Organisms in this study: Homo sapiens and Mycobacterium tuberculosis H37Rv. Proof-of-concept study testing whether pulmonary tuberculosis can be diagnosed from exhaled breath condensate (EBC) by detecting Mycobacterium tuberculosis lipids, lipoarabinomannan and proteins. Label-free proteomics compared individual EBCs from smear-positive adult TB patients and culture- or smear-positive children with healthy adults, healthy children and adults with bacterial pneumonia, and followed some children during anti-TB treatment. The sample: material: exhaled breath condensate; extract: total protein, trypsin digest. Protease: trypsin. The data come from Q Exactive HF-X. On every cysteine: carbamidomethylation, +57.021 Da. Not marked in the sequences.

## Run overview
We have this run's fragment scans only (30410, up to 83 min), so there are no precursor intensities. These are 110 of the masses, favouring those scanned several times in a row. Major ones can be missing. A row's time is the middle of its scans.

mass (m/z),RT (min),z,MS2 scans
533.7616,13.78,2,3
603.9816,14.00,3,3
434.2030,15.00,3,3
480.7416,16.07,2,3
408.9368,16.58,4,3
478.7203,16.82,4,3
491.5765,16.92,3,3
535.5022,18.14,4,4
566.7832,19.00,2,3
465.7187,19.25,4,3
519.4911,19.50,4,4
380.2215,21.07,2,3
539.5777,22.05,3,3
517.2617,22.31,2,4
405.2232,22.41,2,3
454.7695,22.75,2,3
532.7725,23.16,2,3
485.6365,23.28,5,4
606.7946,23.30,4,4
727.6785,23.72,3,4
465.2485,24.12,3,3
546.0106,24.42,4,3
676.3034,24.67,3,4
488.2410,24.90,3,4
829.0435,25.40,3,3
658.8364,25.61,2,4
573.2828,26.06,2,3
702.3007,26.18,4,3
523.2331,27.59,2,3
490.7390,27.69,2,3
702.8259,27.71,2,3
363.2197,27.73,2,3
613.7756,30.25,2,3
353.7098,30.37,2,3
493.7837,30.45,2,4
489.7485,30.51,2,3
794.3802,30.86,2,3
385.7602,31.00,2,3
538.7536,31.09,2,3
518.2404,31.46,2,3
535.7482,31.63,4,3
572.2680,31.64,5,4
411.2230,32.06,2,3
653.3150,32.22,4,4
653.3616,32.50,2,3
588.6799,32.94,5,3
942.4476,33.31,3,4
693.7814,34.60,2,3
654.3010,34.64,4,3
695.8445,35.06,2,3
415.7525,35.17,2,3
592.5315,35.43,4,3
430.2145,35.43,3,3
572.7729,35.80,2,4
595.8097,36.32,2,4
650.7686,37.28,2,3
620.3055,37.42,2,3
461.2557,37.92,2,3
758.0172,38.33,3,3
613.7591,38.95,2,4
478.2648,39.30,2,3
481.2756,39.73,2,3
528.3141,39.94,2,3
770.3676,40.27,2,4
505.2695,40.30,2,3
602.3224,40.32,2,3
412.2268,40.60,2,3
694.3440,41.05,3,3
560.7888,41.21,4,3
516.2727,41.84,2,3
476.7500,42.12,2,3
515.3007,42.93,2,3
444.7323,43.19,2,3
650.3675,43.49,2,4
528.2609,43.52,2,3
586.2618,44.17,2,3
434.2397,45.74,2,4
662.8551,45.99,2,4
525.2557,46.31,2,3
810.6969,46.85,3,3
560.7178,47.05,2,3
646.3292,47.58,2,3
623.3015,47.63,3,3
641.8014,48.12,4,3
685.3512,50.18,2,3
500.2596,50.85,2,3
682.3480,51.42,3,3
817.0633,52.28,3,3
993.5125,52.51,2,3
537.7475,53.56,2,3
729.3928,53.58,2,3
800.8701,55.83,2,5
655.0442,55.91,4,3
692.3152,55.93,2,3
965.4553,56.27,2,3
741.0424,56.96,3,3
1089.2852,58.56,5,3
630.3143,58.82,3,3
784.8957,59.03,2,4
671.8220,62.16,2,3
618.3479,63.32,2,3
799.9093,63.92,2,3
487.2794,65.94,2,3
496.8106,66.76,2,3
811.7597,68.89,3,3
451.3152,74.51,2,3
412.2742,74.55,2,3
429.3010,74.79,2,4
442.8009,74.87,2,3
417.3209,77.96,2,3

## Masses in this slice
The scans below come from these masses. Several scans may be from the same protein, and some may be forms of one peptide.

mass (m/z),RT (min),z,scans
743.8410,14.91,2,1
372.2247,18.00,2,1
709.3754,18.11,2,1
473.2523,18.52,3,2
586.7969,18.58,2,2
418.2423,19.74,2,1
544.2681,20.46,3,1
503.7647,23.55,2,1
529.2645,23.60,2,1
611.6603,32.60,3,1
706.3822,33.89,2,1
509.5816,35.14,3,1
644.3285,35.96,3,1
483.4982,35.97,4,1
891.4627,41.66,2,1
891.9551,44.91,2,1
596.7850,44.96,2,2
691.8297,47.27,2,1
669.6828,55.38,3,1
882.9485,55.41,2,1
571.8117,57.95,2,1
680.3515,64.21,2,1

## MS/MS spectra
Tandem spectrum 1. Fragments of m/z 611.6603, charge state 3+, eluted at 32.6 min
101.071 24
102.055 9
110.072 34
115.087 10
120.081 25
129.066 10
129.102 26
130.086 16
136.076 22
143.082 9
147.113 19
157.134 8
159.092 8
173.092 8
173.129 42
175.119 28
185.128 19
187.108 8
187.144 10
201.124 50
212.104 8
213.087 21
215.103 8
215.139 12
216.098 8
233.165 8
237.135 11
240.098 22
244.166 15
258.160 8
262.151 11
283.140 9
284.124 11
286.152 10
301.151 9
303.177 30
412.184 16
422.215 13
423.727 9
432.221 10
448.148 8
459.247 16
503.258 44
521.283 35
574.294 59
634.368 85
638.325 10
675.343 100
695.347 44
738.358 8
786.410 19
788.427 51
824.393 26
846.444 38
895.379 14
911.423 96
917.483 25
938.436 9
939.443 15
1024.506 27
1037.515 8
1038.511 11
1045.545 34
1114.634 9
Assignments:
- 101.071: imm. Q
- 102.055: imm. E
- 110.072: imm. H
- 115.087: a2
- 143.082: b2
- 173.092: internal TA
- 175.119: y1
- 187.144: internal LT-CO
- 213.087: internal PD
- 215.139: internal LT
- 237.135: internal HV
- 284.124: internal PDA
- 286.152: y2-NH3
- 303.177: y2
- 412.184: internal PDAQ
- 422.215: b5
- 423.727: b9++
- 432.221: y3
- 459.247: b10++
- 503.258: y4
- 521.283: b6
- 574.294: y5
- 634.368: b7
- 675.343: y6
- 788.427: y7
- 846.444: b9
- 917.483: b10
- 1045.545: b11
Rank 1: AAAAHVLPDAQLTAAEQR
Reliability: 99%
Protein: Polyketide synthase Pks13 (pks13, I6X8D2)

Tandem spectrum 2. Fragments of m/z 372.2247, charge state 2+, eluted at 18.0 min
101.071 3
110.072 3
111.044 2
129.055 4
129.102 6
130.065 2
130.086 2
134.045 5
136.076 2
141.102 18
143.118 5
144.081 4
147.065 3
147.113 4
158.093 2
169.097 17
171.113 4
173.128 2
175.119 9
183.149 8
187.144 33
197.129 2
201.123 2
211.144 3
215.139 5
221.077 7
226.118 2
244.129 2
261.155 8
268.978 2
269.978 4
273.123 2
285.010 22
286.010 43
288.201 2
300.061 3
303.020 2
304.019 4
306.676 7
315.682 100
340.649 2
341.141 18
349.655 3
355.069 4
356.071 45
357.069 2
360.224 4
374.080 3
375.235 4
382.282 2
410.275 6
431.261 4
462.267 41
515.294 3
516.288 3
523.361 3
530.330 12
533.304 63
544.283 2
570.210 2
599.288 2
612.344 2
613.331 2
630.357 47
Assignments:
- 141.102: internal PA-CO
- 158.093: y1-NH3
- 169.097: internal PA
- 173.128: internal SL-CO
- 175.119: y1
- 183.149: a2
- 201.123: internal SL
- 211.144: b2
- 288.201: y2
- 306.676: y6-H2O++
- 315.682: y6++
- 375.235: y3
- 462.267: y4
- 515.294: y5-H2O
- 533.304: y5
- 612.344: y6-H2O
- 613.331: y6-NH3
- 630.357: y6
Rank 1: IPASSLR
Reliability: 99%
Protein: Polyketide synthase Pks13 (pks13, I6X8D2)

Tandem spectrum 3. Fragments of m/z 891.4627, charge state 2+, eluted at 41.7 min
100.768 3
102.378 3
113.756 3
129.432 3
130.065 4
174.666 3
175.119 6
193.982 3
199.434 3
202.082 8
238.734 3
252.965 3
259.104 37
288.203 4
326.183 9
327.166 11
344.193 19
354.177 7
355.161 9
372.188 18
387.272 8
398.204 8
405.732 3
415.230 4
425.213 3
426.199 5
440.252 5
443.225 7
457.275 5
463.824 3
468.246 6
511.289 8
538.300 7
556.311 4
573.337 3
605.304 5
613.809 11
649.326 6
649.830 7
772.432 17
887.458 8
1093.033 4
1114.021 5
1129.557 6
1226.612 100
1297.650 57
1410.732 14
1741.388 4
Assignments:
- 175.119: y1
- 202.082: b2
- 259.104: b3
- 288.203: y2
- 344.193: a4
- 354.177: b4-H2O
- 355.161: b4-NH3
- 372.188: b4
- 387.272: y3
- 468.246: b5-NH3
- 538.300: b6-H2O
- 556.311: b6
- 573.337: y5
- 613.809: y11++
- 649.326: y12++
- 649.830: y12++ iso1
- 772.432: y7
- 887.458: y8
- 1129.557: y10
- 1226.612: y11
- 1297.650: y12
- 1410.732: y13
Rank 1: SNGLIAPNQDAQADVLR
Reliability: 99%
Protein: Polyketide synthase Pks13 (pks13, I6X8D2)

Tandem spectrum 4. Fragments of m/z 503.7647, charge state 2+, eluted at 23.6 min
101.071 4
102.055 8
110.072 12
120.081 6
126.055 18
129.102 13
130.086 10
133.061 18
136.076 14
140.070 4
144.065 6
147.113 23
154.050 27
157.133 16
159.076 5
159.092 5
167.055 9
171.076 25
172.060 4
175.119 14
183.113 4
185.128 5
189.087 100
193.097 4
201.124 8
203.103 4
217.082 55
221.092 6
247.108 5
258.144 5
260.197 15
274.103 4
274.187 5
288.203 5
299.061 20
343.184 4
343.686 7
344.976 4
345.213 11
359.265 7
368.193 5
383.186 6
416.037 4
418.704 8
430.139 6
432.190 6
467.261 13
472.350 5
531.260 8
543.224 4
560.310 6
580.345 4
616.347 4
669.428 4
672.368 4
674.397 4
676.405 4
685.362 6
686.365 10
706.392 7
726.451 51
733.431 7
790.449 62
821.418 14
Assignments:
- 102.055: imm. E
- 129.102: y1-H2O
- 130.086: y1-NH3
- 147.113: y1
- 189.087: a2
- 217.082: b2
- 260.197: y2
- 274.103: b3
- 359.265: y3
- 472.350: y4
- 669.428: y7-CH4SO
- 676.405: y6
- 726.451: y8-CH4SO
- 733.431: y7
- 790.449: y8
Rank 1: SEGGGM[+15.9949]LVLK
Reliability: 99%
Protein: Polyketide synthase Pks13 (pks13, I6X8D2)

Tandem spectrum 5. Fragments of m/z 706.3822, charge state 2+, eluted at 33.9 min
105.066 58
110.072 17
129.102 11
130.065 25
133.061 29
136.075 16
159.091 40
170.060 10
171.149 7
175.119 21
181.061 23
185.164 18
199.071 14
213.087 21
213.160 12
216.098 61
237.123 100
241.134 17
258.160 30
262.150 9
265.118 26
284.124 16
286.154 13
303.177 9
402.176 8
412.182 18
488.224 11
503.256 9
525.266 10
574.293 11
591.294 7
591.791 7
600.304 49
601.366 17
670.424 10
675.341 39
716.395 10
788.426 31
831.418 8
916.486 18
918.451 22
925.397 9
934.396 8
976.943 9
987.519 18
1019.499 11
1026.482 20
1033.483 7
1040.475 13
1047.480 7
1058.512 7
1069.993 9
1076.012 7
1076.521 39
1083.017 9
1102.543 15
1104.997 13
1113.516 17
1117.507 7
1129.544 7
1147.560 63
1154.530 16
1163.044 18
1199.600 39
Relative to scan 1, the neutral mass is about 421.21 Da lighter. Recurring here: scan 1's y1, y2, y4, y5, y6 and y7. Shifted by that mass: scan 1's b7 to 213.160 (b2 here).
Assignments:
- 175.119: y1
- 185.164: a2
- 213.160: b2
- 284.124: internal PDA
- 286.154: y2-NH3
- 303.177: y2
- 412.182: internal PDAQ
- 503.256: y4
- 525.266: internal PDAQL
- 574.293: y5
- 591.294: y11-H2O++
- 591.791: y11-NH3++
- 600.304: y11++
- 675.341: y6
- 788.426: y7
- 916.486: y8
- 987.519: y9
- 1102.543: y10
- 1199.600: y11
Rank 1: VLPDAQLTAAEQR
Reliability: 99%
Protein: Polyketide synthase Pks13 (pks13, I6X8D2)

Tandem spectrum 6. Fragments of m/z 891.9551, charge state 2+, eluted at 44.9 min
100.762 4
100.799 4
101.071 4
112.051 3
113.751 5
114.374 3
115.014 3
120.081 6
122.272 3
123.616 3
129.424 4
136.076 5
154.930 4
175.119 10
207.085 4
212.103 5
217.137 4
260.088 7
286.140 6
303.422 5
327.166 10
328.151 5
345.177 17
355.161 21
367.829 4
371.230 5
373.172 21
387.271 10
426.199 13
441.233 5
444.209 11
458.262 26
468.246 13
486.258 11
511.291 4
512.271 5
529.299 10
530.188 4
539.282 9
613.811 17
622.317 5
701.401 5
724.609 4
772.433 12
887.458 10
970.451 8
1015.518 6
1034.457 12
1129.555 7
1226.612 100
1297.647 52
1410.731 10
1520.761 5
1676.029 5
Against scan 3, this peptide measures about 0.98 Da heavier. Shared peaks include scan 3's y3, y7, y8, y10, y11, y11++, y12 and y13. Moved by the same mass: that scan's b3 to 260.088, b4 to 373.172.
Assignments:
- 101.071: imm. Q
- 175.119: y1
- 212.103: internal PN
- 260.088: b3
- 286.140: internal N[+0.9840]GL
- 345.177: a4
- 355.161: b4-H2O
- 373.172: b4
- 387.271: y3
- 458.262: a5
- 468.246: b5-H2O
- 486.258: b5
- 539.282: b6-H2O
- 613.811: y11++
- 701.401: y6
- 772.433: y7
- 887.458: y8
- 1015.518: y9
- 1129.555: y10
- 1226.612: y11
- 1297.647: y12
- 1410.731: y13
Rank 1: SN[+0.9840]GLIAPNQDAQADVLR
Reliability: 95%
Protein: Polyketide synthase Pks13 (pks13, I6X8D2)

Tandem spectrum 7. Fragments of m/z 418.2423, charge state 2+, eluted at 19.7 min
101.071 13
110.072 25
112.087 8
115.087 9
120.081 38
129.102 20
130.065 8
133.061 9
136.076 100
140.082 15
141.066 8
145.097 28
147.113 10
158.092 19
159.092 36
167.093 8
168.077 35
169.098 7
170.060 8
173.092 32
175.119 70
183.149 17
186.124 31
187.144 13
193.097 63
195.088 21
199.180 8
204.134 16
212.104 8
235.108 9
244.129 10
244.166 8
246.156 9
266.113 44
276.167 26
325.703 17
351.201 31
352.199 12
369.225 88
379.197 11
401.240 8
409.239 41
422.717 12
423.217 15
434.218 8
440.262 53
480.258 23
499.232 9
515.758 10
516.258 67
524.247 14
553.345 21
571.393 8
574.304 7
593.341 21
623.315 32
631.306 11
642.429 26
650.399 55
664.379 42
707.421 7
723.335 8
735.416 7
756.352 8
Assignments:
- 101.071: a1
- 112.087: imm. R-NH3
- 158.092: a2
- 168.077: b2-H2O
- 175.119: y1
- 266.113: b3-NH3
- 325.703: y6++
- 352.199: y3-NH3
- 369.225: y3
- 379.197: b4-NH3
- 409.239: precursor-H2O++
- 440.262: y4
- 553.345: y5
- 650.399: y6
- 707.421: y7
Rank 1: QGPLAPPR
Reliability: 99%
Protein: Serine/threonine-protein kinase PknE (pknE, P9WI77)

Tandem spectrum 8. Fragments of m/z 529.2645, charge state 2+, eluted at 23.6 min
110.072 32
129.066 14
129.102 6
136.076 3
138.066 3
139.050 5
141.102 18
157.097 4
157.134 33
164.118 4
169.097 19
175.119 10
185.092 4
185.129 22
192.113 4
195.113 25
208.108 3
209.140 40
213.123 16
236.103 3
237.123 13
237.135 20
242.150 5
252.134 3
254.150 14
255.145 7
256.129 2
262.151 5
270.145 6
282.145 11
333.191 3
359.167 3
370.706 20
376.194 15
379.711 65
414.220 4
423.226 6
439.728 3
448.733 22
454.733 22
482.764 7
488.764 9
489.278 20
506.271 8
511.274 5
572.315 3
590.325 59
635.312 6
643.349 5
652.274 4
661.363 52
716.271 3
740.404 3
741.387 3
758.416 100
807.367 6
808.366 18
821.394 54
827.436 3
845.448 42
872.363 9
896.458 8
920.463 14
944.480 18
Assignments:
- 110.072: imm. H
- 136.076: imm. Y
- 175.119: y1
- 209.140: a2
- 237.135: b2
- 255.145: y2-NH3
- 506.271: y4
- 635.312: y5
- 821.394: y6
- 920.463: y7
Rank 1: HVWEYAPR
Reliability: 99%
Protein: Polyketide synthase Pks13 (pks13, I6X8D2)

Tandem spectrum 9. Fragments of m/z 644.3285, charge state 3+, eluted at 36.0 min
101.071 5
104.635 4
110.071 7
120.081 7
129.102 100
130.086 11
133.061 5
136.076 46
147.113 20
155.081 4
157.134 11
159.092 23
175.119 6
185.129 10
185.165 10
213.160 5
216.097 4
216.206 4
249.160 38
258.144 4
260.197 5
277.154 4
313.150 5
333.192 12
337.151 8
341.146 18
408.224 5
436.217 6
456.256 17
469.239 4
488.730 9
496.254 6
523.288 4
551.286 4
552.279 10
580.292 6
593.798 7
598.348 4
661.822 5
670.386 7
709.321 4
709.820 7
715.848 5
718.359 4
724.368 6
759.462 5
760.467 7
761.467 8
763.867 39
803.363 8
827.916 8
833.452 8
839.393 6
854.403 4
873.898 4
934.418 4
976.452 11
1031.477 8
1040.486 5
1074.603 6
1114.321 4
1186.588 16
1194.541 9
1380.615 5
Assignments:
- 110.071: imm. H
- 129.102: y1-H2O
- 130.086: y1-NH3
- 136.076: imm. Y
- 147.113: y1
- 155.081: internal PG
- 159.092: imm. W
- 249.160: a2
- 277.154: b2
- 313.150: y4++
- 333.192: y2
- 341.146: internal PGGE
- 488.730: y7++
- 496.254: y3
- 551.286: internal PGGEPI
- 552.279: y14+++
- 593.798: y9++
- 718.359: b13++
- 724.368: y5
- 763.867: y13++
- 827.916: y14++
- 839.393: y6
- 976.452: y7
- 1186.588: y9
Rank 1: YIKPGGEPIHDVEYWK
Reliability: 99%
Protein: Polyketide synthase Pks13 (pks13, I6X8D2)

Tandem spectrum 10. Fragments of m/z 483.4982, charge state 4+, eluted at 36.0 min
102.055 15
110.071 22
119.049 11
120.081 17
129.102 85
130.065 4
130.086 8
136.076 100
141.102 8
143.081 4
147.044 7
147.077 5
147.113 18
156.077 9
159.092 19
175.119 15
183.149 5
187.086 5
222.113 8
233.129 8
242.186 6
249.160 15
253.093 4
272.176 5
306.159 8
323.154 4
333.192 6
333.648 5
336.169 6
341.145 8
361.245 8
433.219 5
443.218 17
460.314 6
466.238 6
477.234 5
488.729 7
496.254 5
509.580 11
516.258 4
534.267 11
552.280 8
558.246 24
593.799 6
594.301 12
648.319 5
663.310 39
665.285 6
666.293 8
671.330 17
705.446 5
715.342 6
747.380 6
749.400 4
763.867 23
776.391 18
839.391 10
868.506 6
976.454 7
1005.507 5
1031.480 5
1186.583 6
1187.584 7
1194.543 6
Same neutral mass as scan 9, in a different charge state and at about the same time. The peaks in common include that scan's y3, y6, y7, y7++, y9, y9++, y13++ and y14+++.
Assignments:
- 102.055: imm. E
- 110.071: imm. H
- 129.102: y1-H2O
- 130.086: y1-NH3
- 136.076: imm. Y
- 147.113: y1
- 159.092: imm. W
- 249.160: a2
- 333.192: y2
- 341.145: internal PGGE
- 477.234: y12+++
- 488.729: y7++
- 496.254: y3
- 509.580: y13+++
- 552.280: y14+++
- 593.799: y9++
- 715.342: y12++
- 763.867: y13++
- 839.391: y6
- 976.454: y7
- 1186.583: y9
- 1187.584: y9 iso1
Rank 1: YIKPGGEPIHDVEYWK
Reliability: 99%
Protein: Polyketide synthase Pks13 (pks13, I6X8D2)
Another precursor seems to contribute: RFETELLDHMR, charge 3, m/z 482.91; its peaks: y1 175.119, y2 306.159, b3 433.219, y3 443.218, b4 534.267, y4 558.246, b5 663.310, y5 671.330, b6 776.391

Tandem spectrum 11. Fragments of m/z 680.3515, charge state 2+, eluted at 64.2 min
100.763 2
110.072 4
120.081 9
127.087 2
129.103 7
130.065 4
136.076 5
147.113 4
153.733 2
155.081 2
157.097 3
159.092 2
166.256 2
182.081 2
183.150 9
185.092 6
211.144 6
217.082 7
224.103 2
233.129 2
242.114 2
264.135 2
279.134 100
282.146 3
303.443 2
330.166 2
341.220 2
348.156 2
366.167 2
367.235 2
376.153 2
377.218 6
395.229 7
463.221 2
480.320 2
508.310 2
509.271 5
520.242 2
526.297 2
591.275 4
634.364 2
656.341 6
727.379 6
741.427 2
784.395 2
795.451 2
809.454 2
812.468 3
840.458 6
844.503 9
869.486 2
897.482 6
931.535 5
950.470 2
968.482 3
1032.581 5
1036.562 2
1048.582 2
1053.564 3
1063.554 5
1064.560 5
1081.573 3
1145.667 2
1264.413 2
Assignments:
- 120.081: imm. F
- 127.087: internal GP-CO
- 136.076: imm. Y
- 155.081: internal GP
- 157.097: internal PS-CO
- 182.081: y1
- 183.150: a2
- 185.092: internal PS
- 211.144: b2
- 224.103: internal GPS-H2O
- 242.114: internal GPS
- 264.135: internal PPS-H2O
- 279.134: y2
- 282.146: internal PPS
- 348.156: y3-H2O
- 366.167: y3
- 367.235: a4
- 377.218: b4-H2O
- 395.229: b4
- 463.221: y4
- 480.320: a5
- 508.310: b5
- 509.271: internal PPSIN
- 520.242: y5
- 591.275: y6
- 656.341: internal PPSINF
- 812.468: a8
- 840.458: b8
- 869.486: a9
- 897.482: b9
- 1063.554: b11-H2O
- 1064.560: b11-NH3
- 1081.573: b11
Rank 1: LPPSINFAGPSPY
Reliability: 99%
Protein: Polyketide synthase Pks13 (pks13, I6X8D2)

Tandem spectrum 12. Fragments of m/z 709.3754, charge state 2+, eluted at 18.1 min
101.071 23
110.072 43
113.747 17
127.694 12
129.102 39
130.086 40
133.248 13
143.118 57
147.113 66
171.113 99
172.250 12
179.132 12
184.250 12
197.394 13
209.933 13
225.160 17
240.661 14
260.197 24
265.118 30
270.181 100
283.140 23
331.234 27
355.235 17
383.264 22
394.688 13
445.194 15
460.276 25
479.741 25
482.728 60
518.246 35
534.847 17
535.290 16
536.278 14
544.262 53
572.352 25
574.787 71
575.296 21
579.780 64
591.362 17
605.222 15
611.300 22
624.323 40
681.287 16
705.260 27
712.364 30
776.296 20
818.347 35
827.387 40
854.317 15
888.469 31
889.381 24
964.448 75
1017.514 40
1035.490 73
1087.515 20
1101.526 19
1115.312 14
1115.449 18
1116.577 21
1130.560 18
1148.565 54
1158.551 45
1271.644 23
Assignments:
- 110.072: imm. H
- 129.102: y1-H2O
- 130.086: y1-NH3
- 143.118: a2
- 147.113: y1
- 171.113: b2
- 260.197: y2
- 270.181: b3
- 331.234: y3
- 383.264: b4
- 460.276: y4
- 479.741: b9++
- 482.728: y8++
- 518.246: y9++
- 544.262: b10++
- 574.787: y10++
- 579.780: b11++
- 591.362: b6
- 624.323: y11++
- 712.364: y6
- 827.387: y7
- 964.448: y8
- 1035.490: y9
- 1087.515: b10
- 1130.560: y10-H2O
- 1148.565: y10
- 1158.551: b11
- 1271.644: b12
Rank 1: AVVLAHDHDEAIK
Reliability: 99%
Protein: Polyketide synthase Pks13 (pks13, I6X8D2)

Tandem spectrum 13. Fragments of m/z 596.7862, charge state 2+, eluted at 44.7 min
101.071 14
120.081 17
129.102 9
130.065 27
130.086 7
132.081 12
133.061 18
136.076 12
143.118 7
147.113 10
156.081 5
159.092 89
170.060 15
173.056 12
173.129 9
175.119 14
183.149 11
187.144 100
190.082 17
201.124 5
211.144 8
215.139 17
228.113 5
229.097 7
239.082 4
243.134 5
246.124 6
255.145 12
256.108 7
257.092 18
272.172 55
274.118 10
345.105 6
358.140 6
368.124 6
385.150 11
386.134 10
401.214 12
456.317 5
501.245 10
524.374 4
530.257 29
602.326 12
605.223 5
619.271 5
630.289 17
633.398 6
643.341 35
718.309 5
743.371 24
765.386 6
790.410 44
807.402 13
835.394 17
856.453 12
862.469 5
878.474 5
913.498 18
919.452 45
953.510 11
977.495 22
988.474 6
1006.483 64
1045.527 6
Assignments:
- 120.081: imm. F
- 159.092: imm. W
- 175.119: y1
- 215.139: internal LE-CO
- 243.134: internal LE
- 246.124: a2
- 255.145: y2-NH3
- 256.108: b2-H2O
- 272.172: y2
- 274.118: b2
- 385.150: b3-H2O
- 401.214: y3
- 530.257: y4
- 643.341: y5
- 790.410: y6
- 919.452: y7
- 988.474: y8-H2O
- 1006.483: y8
Rank 1: WSEFLEEPR
Reliability: 99%
Protein: Polyketide synthase Pks13 (pks13, I6X8D2)

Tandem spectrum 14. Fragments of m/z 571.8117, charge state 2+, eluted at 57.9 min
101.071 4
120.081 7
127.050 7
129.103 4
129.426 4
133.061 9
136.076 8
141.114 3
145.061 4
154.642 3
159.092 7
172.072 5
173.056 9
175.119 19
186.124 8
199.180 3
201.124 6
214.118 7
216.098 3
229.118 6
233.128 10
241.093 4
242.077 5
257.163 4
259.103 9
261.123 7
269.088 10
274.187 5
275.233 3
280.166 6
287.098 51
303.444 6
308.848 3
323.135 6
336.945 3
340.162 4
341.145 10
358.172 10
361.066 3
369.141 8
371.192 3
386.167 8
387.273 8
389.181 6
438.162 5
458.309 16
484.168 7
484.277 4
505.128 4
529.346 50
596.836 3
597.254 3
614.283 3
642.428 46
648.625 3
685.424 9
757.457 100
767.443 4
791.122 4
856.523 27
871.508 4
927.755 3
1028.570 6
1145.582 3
Assignments:
- 145.061: a2
- 172.072: internal GN
- 173.056: b2
- 175.119: y1
- 186.124: internal NV-CO
- 201.124: internal DL-CO
- 214.118: internal NV
- 229.118: internal DL
- 257.163: y2-NH3
- 259.103: a3
- 269.088: b3-H2O
- 274.187: y2
- 287.098: b3
- 358.172: a4
- 369.141: b4-NH3
- 371.192: internal DLAA
- 386.167: b4
- 387.273: y3
- 458.309: y4
- 484.168: b5-NH3
- 529.346: y5
- 597.254: b6-NH3
- 614.283: b6
- 642.428: y6
- 757.457: y7
- 856.523: y8
Rank 1: DGNVDLAALVR
Reliability: 99%
Protein: Polyketide synthase Pks13 (pks13, I6X8D2)

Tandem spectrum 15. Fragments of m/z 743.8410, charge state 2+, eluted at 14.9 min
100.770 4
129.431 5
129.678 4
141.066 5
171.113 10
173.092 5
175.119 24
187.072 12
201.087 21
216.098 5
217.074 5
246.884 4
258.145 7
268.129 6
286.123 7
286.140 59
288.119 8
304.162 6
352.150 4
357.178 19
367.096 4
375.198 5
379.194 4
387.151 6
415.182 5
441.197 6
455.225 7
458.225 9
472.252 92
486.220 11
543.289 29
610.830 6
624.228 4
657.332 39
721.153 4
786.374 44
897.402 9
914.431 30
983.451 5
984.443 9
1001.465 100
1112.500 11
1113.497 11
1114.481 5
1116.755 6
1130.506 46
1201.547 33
Assignments:
- 171.113: internal VA
- 173.092: internal AE-CO
- 175.119: y1
- 187.072: b2
- 201.087: internal AE
- 216.098: internal SQ
- 258.145: a3
- 268.129: b3-H2O
- 286.140: b3
- 288.119: internal AES
- 304.162: y2
- 357.178: b4
- 375.198: y3
- 415.182: internal DVAE
- 455.225: y4-NH3
- 458.225: a5
- 472.252: y4
- 486.220: b5
- 543.289: y5
- 657.332: y6
- 786.374: y7
- 897.402: y8-NH3
- 914.431: y8
- 983.451: y9-H2O
- 984.443: y9-NH3
- 1001.465: y9
- 1130.506: y10
- 1201.547: y11
Rank 1: ADVAESQENAPAER
Reliability: 99%
Protein: Polyketide synthase Pks13 (pks13, I6X8D2)

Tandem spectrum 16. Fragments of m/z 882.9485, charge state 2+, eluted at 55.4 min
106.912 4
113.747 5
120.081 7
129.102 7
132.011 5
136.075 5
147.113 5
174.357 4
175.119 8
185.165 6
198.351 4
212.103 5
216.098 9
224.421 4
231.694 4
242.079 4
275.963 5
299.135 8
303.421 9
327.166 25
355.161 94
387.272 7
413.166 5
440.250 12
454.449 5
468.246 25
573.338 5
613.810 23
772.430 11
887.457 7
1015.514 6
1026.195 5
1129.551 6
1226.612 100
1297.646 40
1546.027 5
Against scan 3, this peptide measures about 17.03 Da lighter. Shared peaks include scan 3's y3, y5, y7, y8, y10, y11, y11++ and y12. Shifted by that mass: scan 3's b3 to 242.079, b4 to 355.161.
Assignments:
- 175.119: y1
- 212.103: internal PN
- 242.079: b3
- 327.166: a4
- 355.161: b4
- 387.272: y3
- 440.250: a5
- 468.246: b5
- 573.338: y5
- 613.810: y11++
- 772.430: y7
- 887.457: y8
- 1015.514: y9
- 1129.551: y10
- 1226.612: y11
- 1297.646: y12
Rank 1: SN[-17.0265]GLIAPNQDAQADVLR
Reliability: 70%
Protein: Polyketide synthase Pks13 (pks13, I6X8D2), if the peptide is right

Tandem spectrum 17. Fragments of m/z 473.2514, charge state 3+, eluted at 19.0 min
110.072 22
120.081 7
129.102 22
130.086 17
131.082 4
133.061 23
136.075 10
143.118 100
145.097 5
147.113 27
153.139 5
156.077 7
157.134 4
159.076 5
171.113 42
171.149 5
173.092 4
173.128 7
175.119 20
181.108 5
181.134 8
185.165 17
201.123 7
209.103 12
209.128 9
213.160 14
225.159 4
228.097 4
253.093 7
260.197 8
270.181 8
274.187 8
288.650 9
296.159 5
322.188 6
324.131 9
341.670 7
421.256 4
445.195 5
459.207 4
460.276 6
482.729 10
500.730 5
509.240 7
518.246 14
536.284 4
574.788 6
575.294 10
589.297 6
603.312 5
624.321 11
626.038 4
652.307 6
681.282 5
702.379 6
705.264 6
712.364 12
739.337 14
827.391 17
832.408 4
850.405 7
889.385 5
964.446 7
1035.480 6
Same neutral mass as scan 12, at another charge. Shared peaks include scan 12's y6, y7, y8, y8++, y9, y9++, y10++ and y11++.
Assignments:
- 110.072: imm. H
- 129.102: y1-H2O
- 130.086: y1-NH3
- 143.118: a2
- 147.113: y1
- 171.113: b2
- 181.108: internal AH-CO
- 185.165: internal VL-CO
- 209.103: internal AH
- 213.160: internal VL
- 253.093: internal HD
- 260.197: y2
- 270.181: b3
- 322.188: internal LAH
- 324.131: internal AHD
- 421.256: internal VLAH
- 460.276: y4
- 482.729: y8++
- 509.240: y9-H2O++
- 518.246: y9++
- 574.788: y10++
- 624.321: y11++
- 712.364: y6
- 827.391: y7
- 964.446: y8
- 1035.480: y9
Rank 1: AVVLAHDHDEAIK
Reliability: 99%
Protein: Polyketide synthase Pks13 (pks13, I6X8D2)

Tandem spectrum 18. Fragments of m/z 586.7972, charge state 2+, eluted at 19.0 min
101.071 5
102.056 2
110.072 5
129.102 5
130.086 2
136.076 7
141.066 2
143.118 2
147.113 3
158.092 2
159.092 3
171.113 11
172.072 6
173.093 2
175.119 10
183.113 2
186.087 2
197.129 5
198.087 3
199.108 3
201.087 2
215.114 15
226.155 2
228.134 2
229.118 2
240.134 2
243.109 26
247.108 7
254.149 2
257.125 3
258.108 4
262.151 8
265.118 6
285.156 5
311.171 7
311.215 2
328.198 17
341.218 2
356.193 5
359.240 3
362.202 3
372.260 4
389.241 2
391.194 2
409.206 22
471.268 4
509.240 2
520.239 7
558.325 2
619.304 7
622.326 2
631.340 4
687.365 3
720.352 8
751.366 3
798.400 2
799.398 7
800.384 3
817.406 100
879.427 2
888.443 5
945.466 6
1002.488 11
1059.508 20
Assignments:
- 102.056: imm. E
- 143.118: a2
- 158.092: y1-NH3
- 171.113: b2
- 172.072: internal GGG
- 175.119: y1
- 186.087: internal GGA
- 199.108: internal PT
- 228.134: b3
- 229.118: internal VE
- 243.109: internal GGGA
- 262.151: y2
- 285.156: b4
- 328.198: a5
- 356.193: b5
- 391.194: y3
- 409.206: y7++
- 520.239: y4
- 619.304: y5
- 720.352: y6
- 799.398: y7-H2O
- 800.384: y7-NH3
- 817.406: y7
- 888.443: y8
- 945.466: y9
- 1002.488: y10
- 1059.508: y11
Rank 1: LGGGAPTVEESR
Reliability: 99%
Protein: Possible acyltransferase (Rv3814c, O07809)

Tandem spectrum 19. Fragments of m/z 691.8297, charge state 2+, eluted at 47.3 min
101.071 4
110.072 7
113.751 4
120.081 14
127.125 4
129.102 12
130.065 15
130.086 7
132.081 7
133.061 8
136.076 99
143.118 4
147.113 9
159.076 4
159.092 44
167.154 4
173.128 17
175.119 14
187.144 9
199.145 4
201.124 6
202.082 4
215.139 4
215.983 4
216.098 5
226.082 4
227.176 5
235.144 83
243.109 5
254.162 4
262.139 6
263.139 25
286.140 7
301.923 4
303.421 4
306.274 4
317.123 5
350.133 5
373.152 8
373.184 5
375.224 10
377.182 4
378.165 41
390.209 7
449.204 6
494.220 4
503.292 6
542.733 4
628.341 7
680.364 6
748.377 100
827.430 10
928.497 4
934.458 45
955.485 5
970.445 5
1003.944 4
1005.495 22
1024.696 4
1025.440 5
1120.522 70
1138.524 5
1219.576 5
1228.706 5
Assignments:
- 101.071: imm. Q
- 136.076: imm. Y
- 159.092: imm. W
- 175.119: y1
- 216.098: internal QS
- 235.144: a2
- 263.139: b2
- 286.140: internal VDA
- 373.152: internal DAW
- 373.184: y3-NH3
- 378.165: b3
- 390.209: y3
- 449.204: b4
- 503.292: y4
- 748.377: y7
- 934.458: y8
- 1005.495: y9
- 1120.522: y10
- 1219.576: y11
Rank 1: YVDAWGGMIQSR
Reliability: 99%
Protein: Aldo-keto reductase Rv2971 (Rv2971, P9WQA5)
Another precursor seems to contribute: SLNNQFASFIDK, charge 2, m/z 692.35; its peaks: y1 147.113, b2 201.124, y2 262.139, y3 375.224, y6 680.364, y7 827.430, y8 955.485

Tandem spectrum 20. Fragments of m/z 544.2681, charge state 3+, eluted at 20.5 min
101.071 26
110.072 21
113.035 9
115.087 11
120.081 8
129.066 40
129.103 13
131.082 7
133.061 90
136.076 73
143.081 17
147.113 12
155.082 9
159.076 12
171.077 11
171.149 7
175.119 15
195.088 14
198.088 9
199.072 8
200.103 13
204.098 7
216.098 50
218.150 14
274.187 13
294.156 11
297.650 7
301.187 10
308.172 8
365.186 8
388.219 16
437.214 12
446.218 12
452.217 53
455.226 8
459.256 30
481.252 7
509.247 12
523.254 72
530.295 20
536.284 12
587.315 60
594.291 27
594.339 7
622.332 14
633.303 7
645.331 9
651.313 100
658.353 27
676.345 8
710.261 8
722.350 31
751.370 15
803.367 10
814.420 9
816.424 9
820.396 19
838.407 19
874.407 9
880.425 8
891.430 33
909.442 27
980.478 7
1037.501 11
Assignments:
- 101.071: internal AG-CO
- 110.072: imm. H
- 115.087: internal AA-CO
- 129.066: internal AG
- 129.103: y1-H2O
- 131.082: internal SA-CO
- 143.081: internal AA
- 147.113: y1
- 159.076: internal SA
- 195.088: internal GH
- 198.088: b2-H2O
- 199.072: b2-NH3
- 200.103: internal AAG
- 216.098: b2
- 218.150: y2
- 294.156: internal VGH
- 297.650: y6++
- 301.187: y3-CH4SO
- 308.172: internal GHL
- 365.186: y3
- 388.219: y4-CH4SO
- 437.214: internal GHLE
- 446.218: b9-H2O++
- 452.217: y4
- 455.226: b9++
- 459.256: y5-CH4SO
- 481.252: a5
- 509.247: b5
- 523.254: y5
- 530.295: y6-CH4SO
- 587.315: y7-CH4SO
- 594.291: y6
- 594.339: a6
- 622.332: b6
- 633.303: y7-H2O
- 651.313: y7
- 658.353: y8-CH4SO
- 722.350: y8
- 751.370: b7
- 816.424: y10-CH4SO
- 820.396: b8-H2O
- 838.407: b8
- 880.425: y10
- 891.430: b9-H2O
- 909.442: b9
- 980.478: b10
- 1037.501: b11
Rank 1: TNVGHLESAAGAASM[+15.9949]AK
Reliability: 99%
Protein: Polyketide synthase Pks13 (pks13, I6X8D2)

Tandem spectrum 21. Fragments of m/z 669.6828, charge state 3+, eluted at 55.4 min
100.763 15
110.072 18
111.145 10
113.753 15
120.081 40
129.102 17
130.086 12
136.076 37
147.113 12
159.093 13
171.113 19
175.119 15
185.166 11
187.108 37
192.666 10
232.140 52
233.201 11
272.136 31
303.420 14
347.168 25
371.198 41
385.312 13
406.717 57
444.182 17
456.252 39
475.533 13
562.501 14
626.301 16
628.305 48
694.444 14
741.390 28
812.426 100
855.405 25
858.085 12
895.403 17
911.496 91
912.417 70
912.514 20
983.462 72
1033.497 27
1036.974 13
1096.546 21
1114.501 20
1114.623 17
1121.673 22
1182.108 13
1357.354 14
Assignments:
- 110.072: imm. H
- 171.113: internal AV
- 175.119: y1
- 232.140: y2
- 272.136: b2
- 347.168: y3
- 371.198: b7++
- 406.717: b8++
- 444.182: b4
- 456.252: b9++
- 628.305: b6
- 741.390: b7
- 812.426: b8
- 855.405: y8
- 895.403: y9-NH3
- 911.496: b9
- 912.417: y9
- 983.462: y10
- 1096.546: y11
Rank 1: RDGDAILAVIAGSAVNHDGR
Reliability: 99%
Protein: Polyketide synthase Pks13 (pks13, I6X8D2)

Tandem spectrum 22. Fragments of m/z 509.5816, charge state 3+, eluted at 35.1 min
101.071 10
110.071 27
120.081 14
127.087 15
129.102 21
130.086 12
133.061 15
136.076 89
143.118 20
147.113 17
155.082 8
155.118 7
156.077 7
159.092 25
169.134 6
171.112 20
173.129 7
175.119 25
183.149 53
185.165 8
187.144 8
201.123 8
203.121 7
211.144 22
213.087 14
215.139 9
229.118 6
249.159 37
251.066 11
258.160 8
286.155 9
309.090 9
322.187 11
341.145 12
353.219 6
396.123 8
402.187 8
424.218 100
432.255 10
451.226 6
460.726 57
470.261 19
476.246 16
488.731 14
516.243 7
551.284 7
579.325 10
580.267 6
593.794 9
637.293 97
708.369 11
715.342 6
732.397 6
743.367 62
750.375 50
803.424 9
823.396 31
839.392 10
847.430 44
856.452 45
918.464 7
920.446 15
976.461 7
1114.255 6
Relative to scan 9, the neutral mass is about 404.24 Da lighter. Shared peaks include that scan's y1, y6, y7, y7++ and y9++. Shifted by that mass, divided by the ion's charge: scan 9's b13++ to 516.243 (b10++ here).
Assignments:
- 110.071: imm. H
- 127.087: a2
- 129.102: y1-H2O
- 130.086: y1-NH3
- 136.076: imm. Y
- 147.113: y1
- 155.082: b2
- 159.092: imm. W
- 341.145: b4
- 402.187: b8++
- 488.731: y7++
- 516.243: b10++
- 551.284: b6
- 593.794: y9++
- 715.342: y12++
- 839.392: y6
- 976.461: y7
Rank 1: PGGEPIHDVEYWK
Reliability: 90%
Protein: Polyketide synthase Pks13 (pks13, I6X8D2)

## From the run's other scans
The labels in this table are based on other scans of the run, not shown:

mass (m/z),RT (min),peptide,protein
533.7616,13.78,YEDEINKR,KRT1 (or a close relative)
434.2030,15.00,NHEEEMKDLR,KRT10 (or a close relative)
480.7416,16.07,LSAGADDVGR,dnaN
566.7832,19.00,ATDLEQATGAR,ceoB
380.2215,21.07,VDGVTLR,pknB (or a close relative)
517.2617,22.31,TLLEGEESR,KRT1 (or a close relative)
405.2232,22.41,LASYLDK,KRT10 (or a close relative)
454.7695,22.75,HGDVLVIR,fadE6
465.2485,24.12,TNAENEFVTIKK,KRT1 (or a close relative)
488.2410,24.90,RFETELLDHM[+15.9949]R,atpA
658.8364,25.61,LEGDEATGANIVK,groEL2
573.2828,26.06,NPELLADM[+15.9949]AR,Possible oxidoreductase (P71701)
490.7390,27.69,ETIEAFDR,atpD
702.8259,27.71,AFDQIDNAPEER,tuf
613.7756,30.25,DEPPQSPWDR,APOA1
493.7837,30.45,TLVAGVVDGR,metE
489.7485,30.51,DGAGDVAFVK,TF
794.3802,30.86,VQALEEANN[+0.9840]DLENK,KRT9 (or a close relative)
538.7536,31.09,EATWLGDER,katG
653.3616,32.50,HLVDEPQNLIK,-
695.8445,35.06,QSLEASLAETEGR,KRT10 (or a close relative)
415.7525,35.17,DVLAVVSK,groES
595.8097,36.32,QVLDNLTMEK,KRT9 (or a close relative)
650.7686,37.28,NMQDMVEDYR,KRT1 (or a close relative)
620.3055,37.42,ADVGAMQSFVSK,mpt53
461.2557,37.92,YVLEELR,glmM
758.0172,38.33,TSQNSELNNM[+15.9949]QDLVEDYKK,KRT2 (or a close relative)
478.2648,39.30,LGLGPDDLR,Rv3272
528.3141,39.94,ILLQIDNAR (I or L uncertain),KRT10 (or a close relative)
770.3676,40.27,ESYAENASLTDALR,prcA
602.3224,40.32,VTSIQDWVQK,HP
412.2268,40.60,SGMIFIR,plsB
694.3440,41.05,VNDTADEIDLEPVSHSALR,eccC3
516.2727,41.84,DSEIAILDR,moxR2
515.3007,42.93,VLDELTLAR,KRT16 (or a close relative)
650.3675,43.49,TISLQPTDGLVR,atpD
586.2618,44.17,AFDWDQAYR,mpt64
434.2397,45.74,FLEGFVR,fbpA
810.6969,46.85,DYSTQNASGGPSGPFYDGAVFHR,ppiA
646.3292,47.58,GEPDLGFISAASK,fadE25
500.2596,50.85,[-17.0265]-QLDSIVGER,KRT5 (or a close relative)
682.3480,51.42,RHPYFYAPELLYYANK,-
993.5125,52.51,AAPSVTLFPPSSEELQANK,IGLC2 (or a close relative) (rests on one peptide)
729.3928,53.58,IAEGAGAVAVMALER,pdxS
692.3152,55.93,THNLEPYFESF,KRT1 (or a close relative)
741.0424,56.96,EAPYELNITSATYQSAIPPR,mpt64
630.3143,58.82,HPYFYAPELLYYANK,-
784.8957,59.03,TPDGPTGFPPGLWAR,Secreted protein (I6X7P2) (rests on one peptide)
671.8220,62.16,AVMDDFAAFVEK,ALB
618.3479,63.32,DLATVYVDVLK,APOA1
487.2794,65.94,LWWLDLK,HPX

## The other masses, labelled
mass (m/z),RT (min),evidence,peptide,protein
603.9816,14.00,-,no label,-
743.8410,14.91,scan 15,ADVAESQENAPAER,pks13
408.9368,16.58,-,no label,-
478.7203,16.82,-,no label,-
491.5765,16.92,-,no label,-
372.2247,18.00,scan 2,IPASSLR,pks13
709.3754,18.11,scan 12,AVVLAHDHDEAIK,pks13
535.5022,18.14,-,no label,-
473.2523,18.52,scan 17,AVVLAHDHDEAIK,pks13
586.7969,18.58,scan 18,LGGGAPTVEESR,Possible acyltransferase (O07809)
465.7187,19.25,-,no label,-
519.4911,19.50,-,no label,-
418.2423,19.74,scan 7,QGPLAPPR,pknE
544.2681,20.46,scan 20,TNVGHLESAAGAASM[+15.9949]AK,pks13
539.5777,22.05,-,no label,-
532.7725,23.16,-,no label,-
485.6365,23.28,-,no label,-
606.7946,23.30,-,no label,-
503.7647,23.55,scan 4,SEGGGM[+15.9949]LVLK,pks13
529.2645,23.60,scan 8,HVWEYAPR,pks13
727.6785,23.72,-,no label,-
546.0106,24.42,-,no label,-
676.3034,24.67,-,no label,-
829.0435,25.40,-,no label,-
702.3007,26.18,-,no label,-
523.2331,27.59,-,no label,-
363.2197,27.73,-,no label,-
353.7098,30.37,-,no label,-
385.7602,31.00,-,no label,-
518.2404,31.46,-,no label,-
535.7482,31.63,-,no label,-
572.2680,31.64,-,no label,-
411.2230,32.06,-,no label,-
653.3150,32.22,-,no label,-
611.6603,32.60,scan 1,AAAAHVLPDAQLTAAEQR,pks13
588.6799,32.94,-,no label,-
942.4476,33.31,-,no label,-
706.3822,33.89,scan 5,VLPDAQLTAAEQR,pks13
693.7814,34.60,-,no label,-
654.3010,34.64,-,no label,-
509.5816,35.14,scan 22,PGGEPIHDVEYWK,pks13
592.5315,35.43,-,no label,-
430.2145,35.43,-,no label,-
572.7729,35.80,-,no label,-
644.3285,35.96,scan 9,YIKPGGEPIHDVEYWK,pks13
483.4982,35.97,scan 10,YIKPGGEPIHDVEYWK,pks13
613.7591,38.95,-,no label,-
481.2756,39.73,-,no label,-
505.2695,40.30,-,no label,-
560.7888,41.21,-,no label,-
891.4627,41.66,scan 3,SNGLIAPNQDAQADVLR,pks13
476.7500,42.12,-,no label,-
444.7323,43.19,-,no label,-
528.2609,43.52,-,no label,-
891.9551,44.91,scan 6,SN[+0.9840]GLIAPNQDAQADVLR,pks13
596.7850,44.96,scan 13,WSEFLEEPR,pks13
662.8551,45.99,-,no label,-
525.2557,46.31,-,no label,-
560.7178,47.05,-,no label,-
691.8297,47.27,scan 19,YVDAWGGMIQSR,Rv2971
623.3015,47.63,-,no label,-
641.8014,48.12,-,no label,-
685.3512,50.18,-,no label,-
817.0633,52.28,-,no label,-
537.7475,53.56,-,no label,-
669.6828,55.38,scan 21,RDGDAILAVIAGSAVNHDGR,pks13
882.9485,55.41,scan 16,SN[-17.0265]GLIAPNQDAQADVLR (uncertain),"pks13, if the peptide is right"
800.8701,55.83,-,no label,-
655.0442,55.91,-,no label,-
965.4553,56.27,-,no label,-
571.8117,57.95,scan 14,DGNVDLAALVR,pks13
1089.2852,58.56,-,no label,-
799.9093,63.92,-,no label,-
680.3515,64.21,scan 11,LPPSINFAGPSPY,pks13
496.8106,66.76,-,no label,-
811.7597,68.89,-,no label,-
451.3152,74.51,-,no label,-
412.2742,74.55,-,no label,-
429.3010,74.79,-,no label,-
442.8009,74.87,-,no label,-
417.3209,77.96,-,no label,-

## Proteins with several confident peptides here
- Scans 1, 2, 3, 4, 5, 6, 8, 9, 10, 11, 12, 13, 14, 15, 17, 20, 21 and 22: 15 peptides of Polyketide synthase Pks13 (pks13, I6X8D2). These scans cover residues 2-15, 157-165, 221-227, 352-361, 368-404, 459-475, 485-497, 675-687, 945-960 and 1093-1129 of its 1733 residues. Scan 16 may belong here too.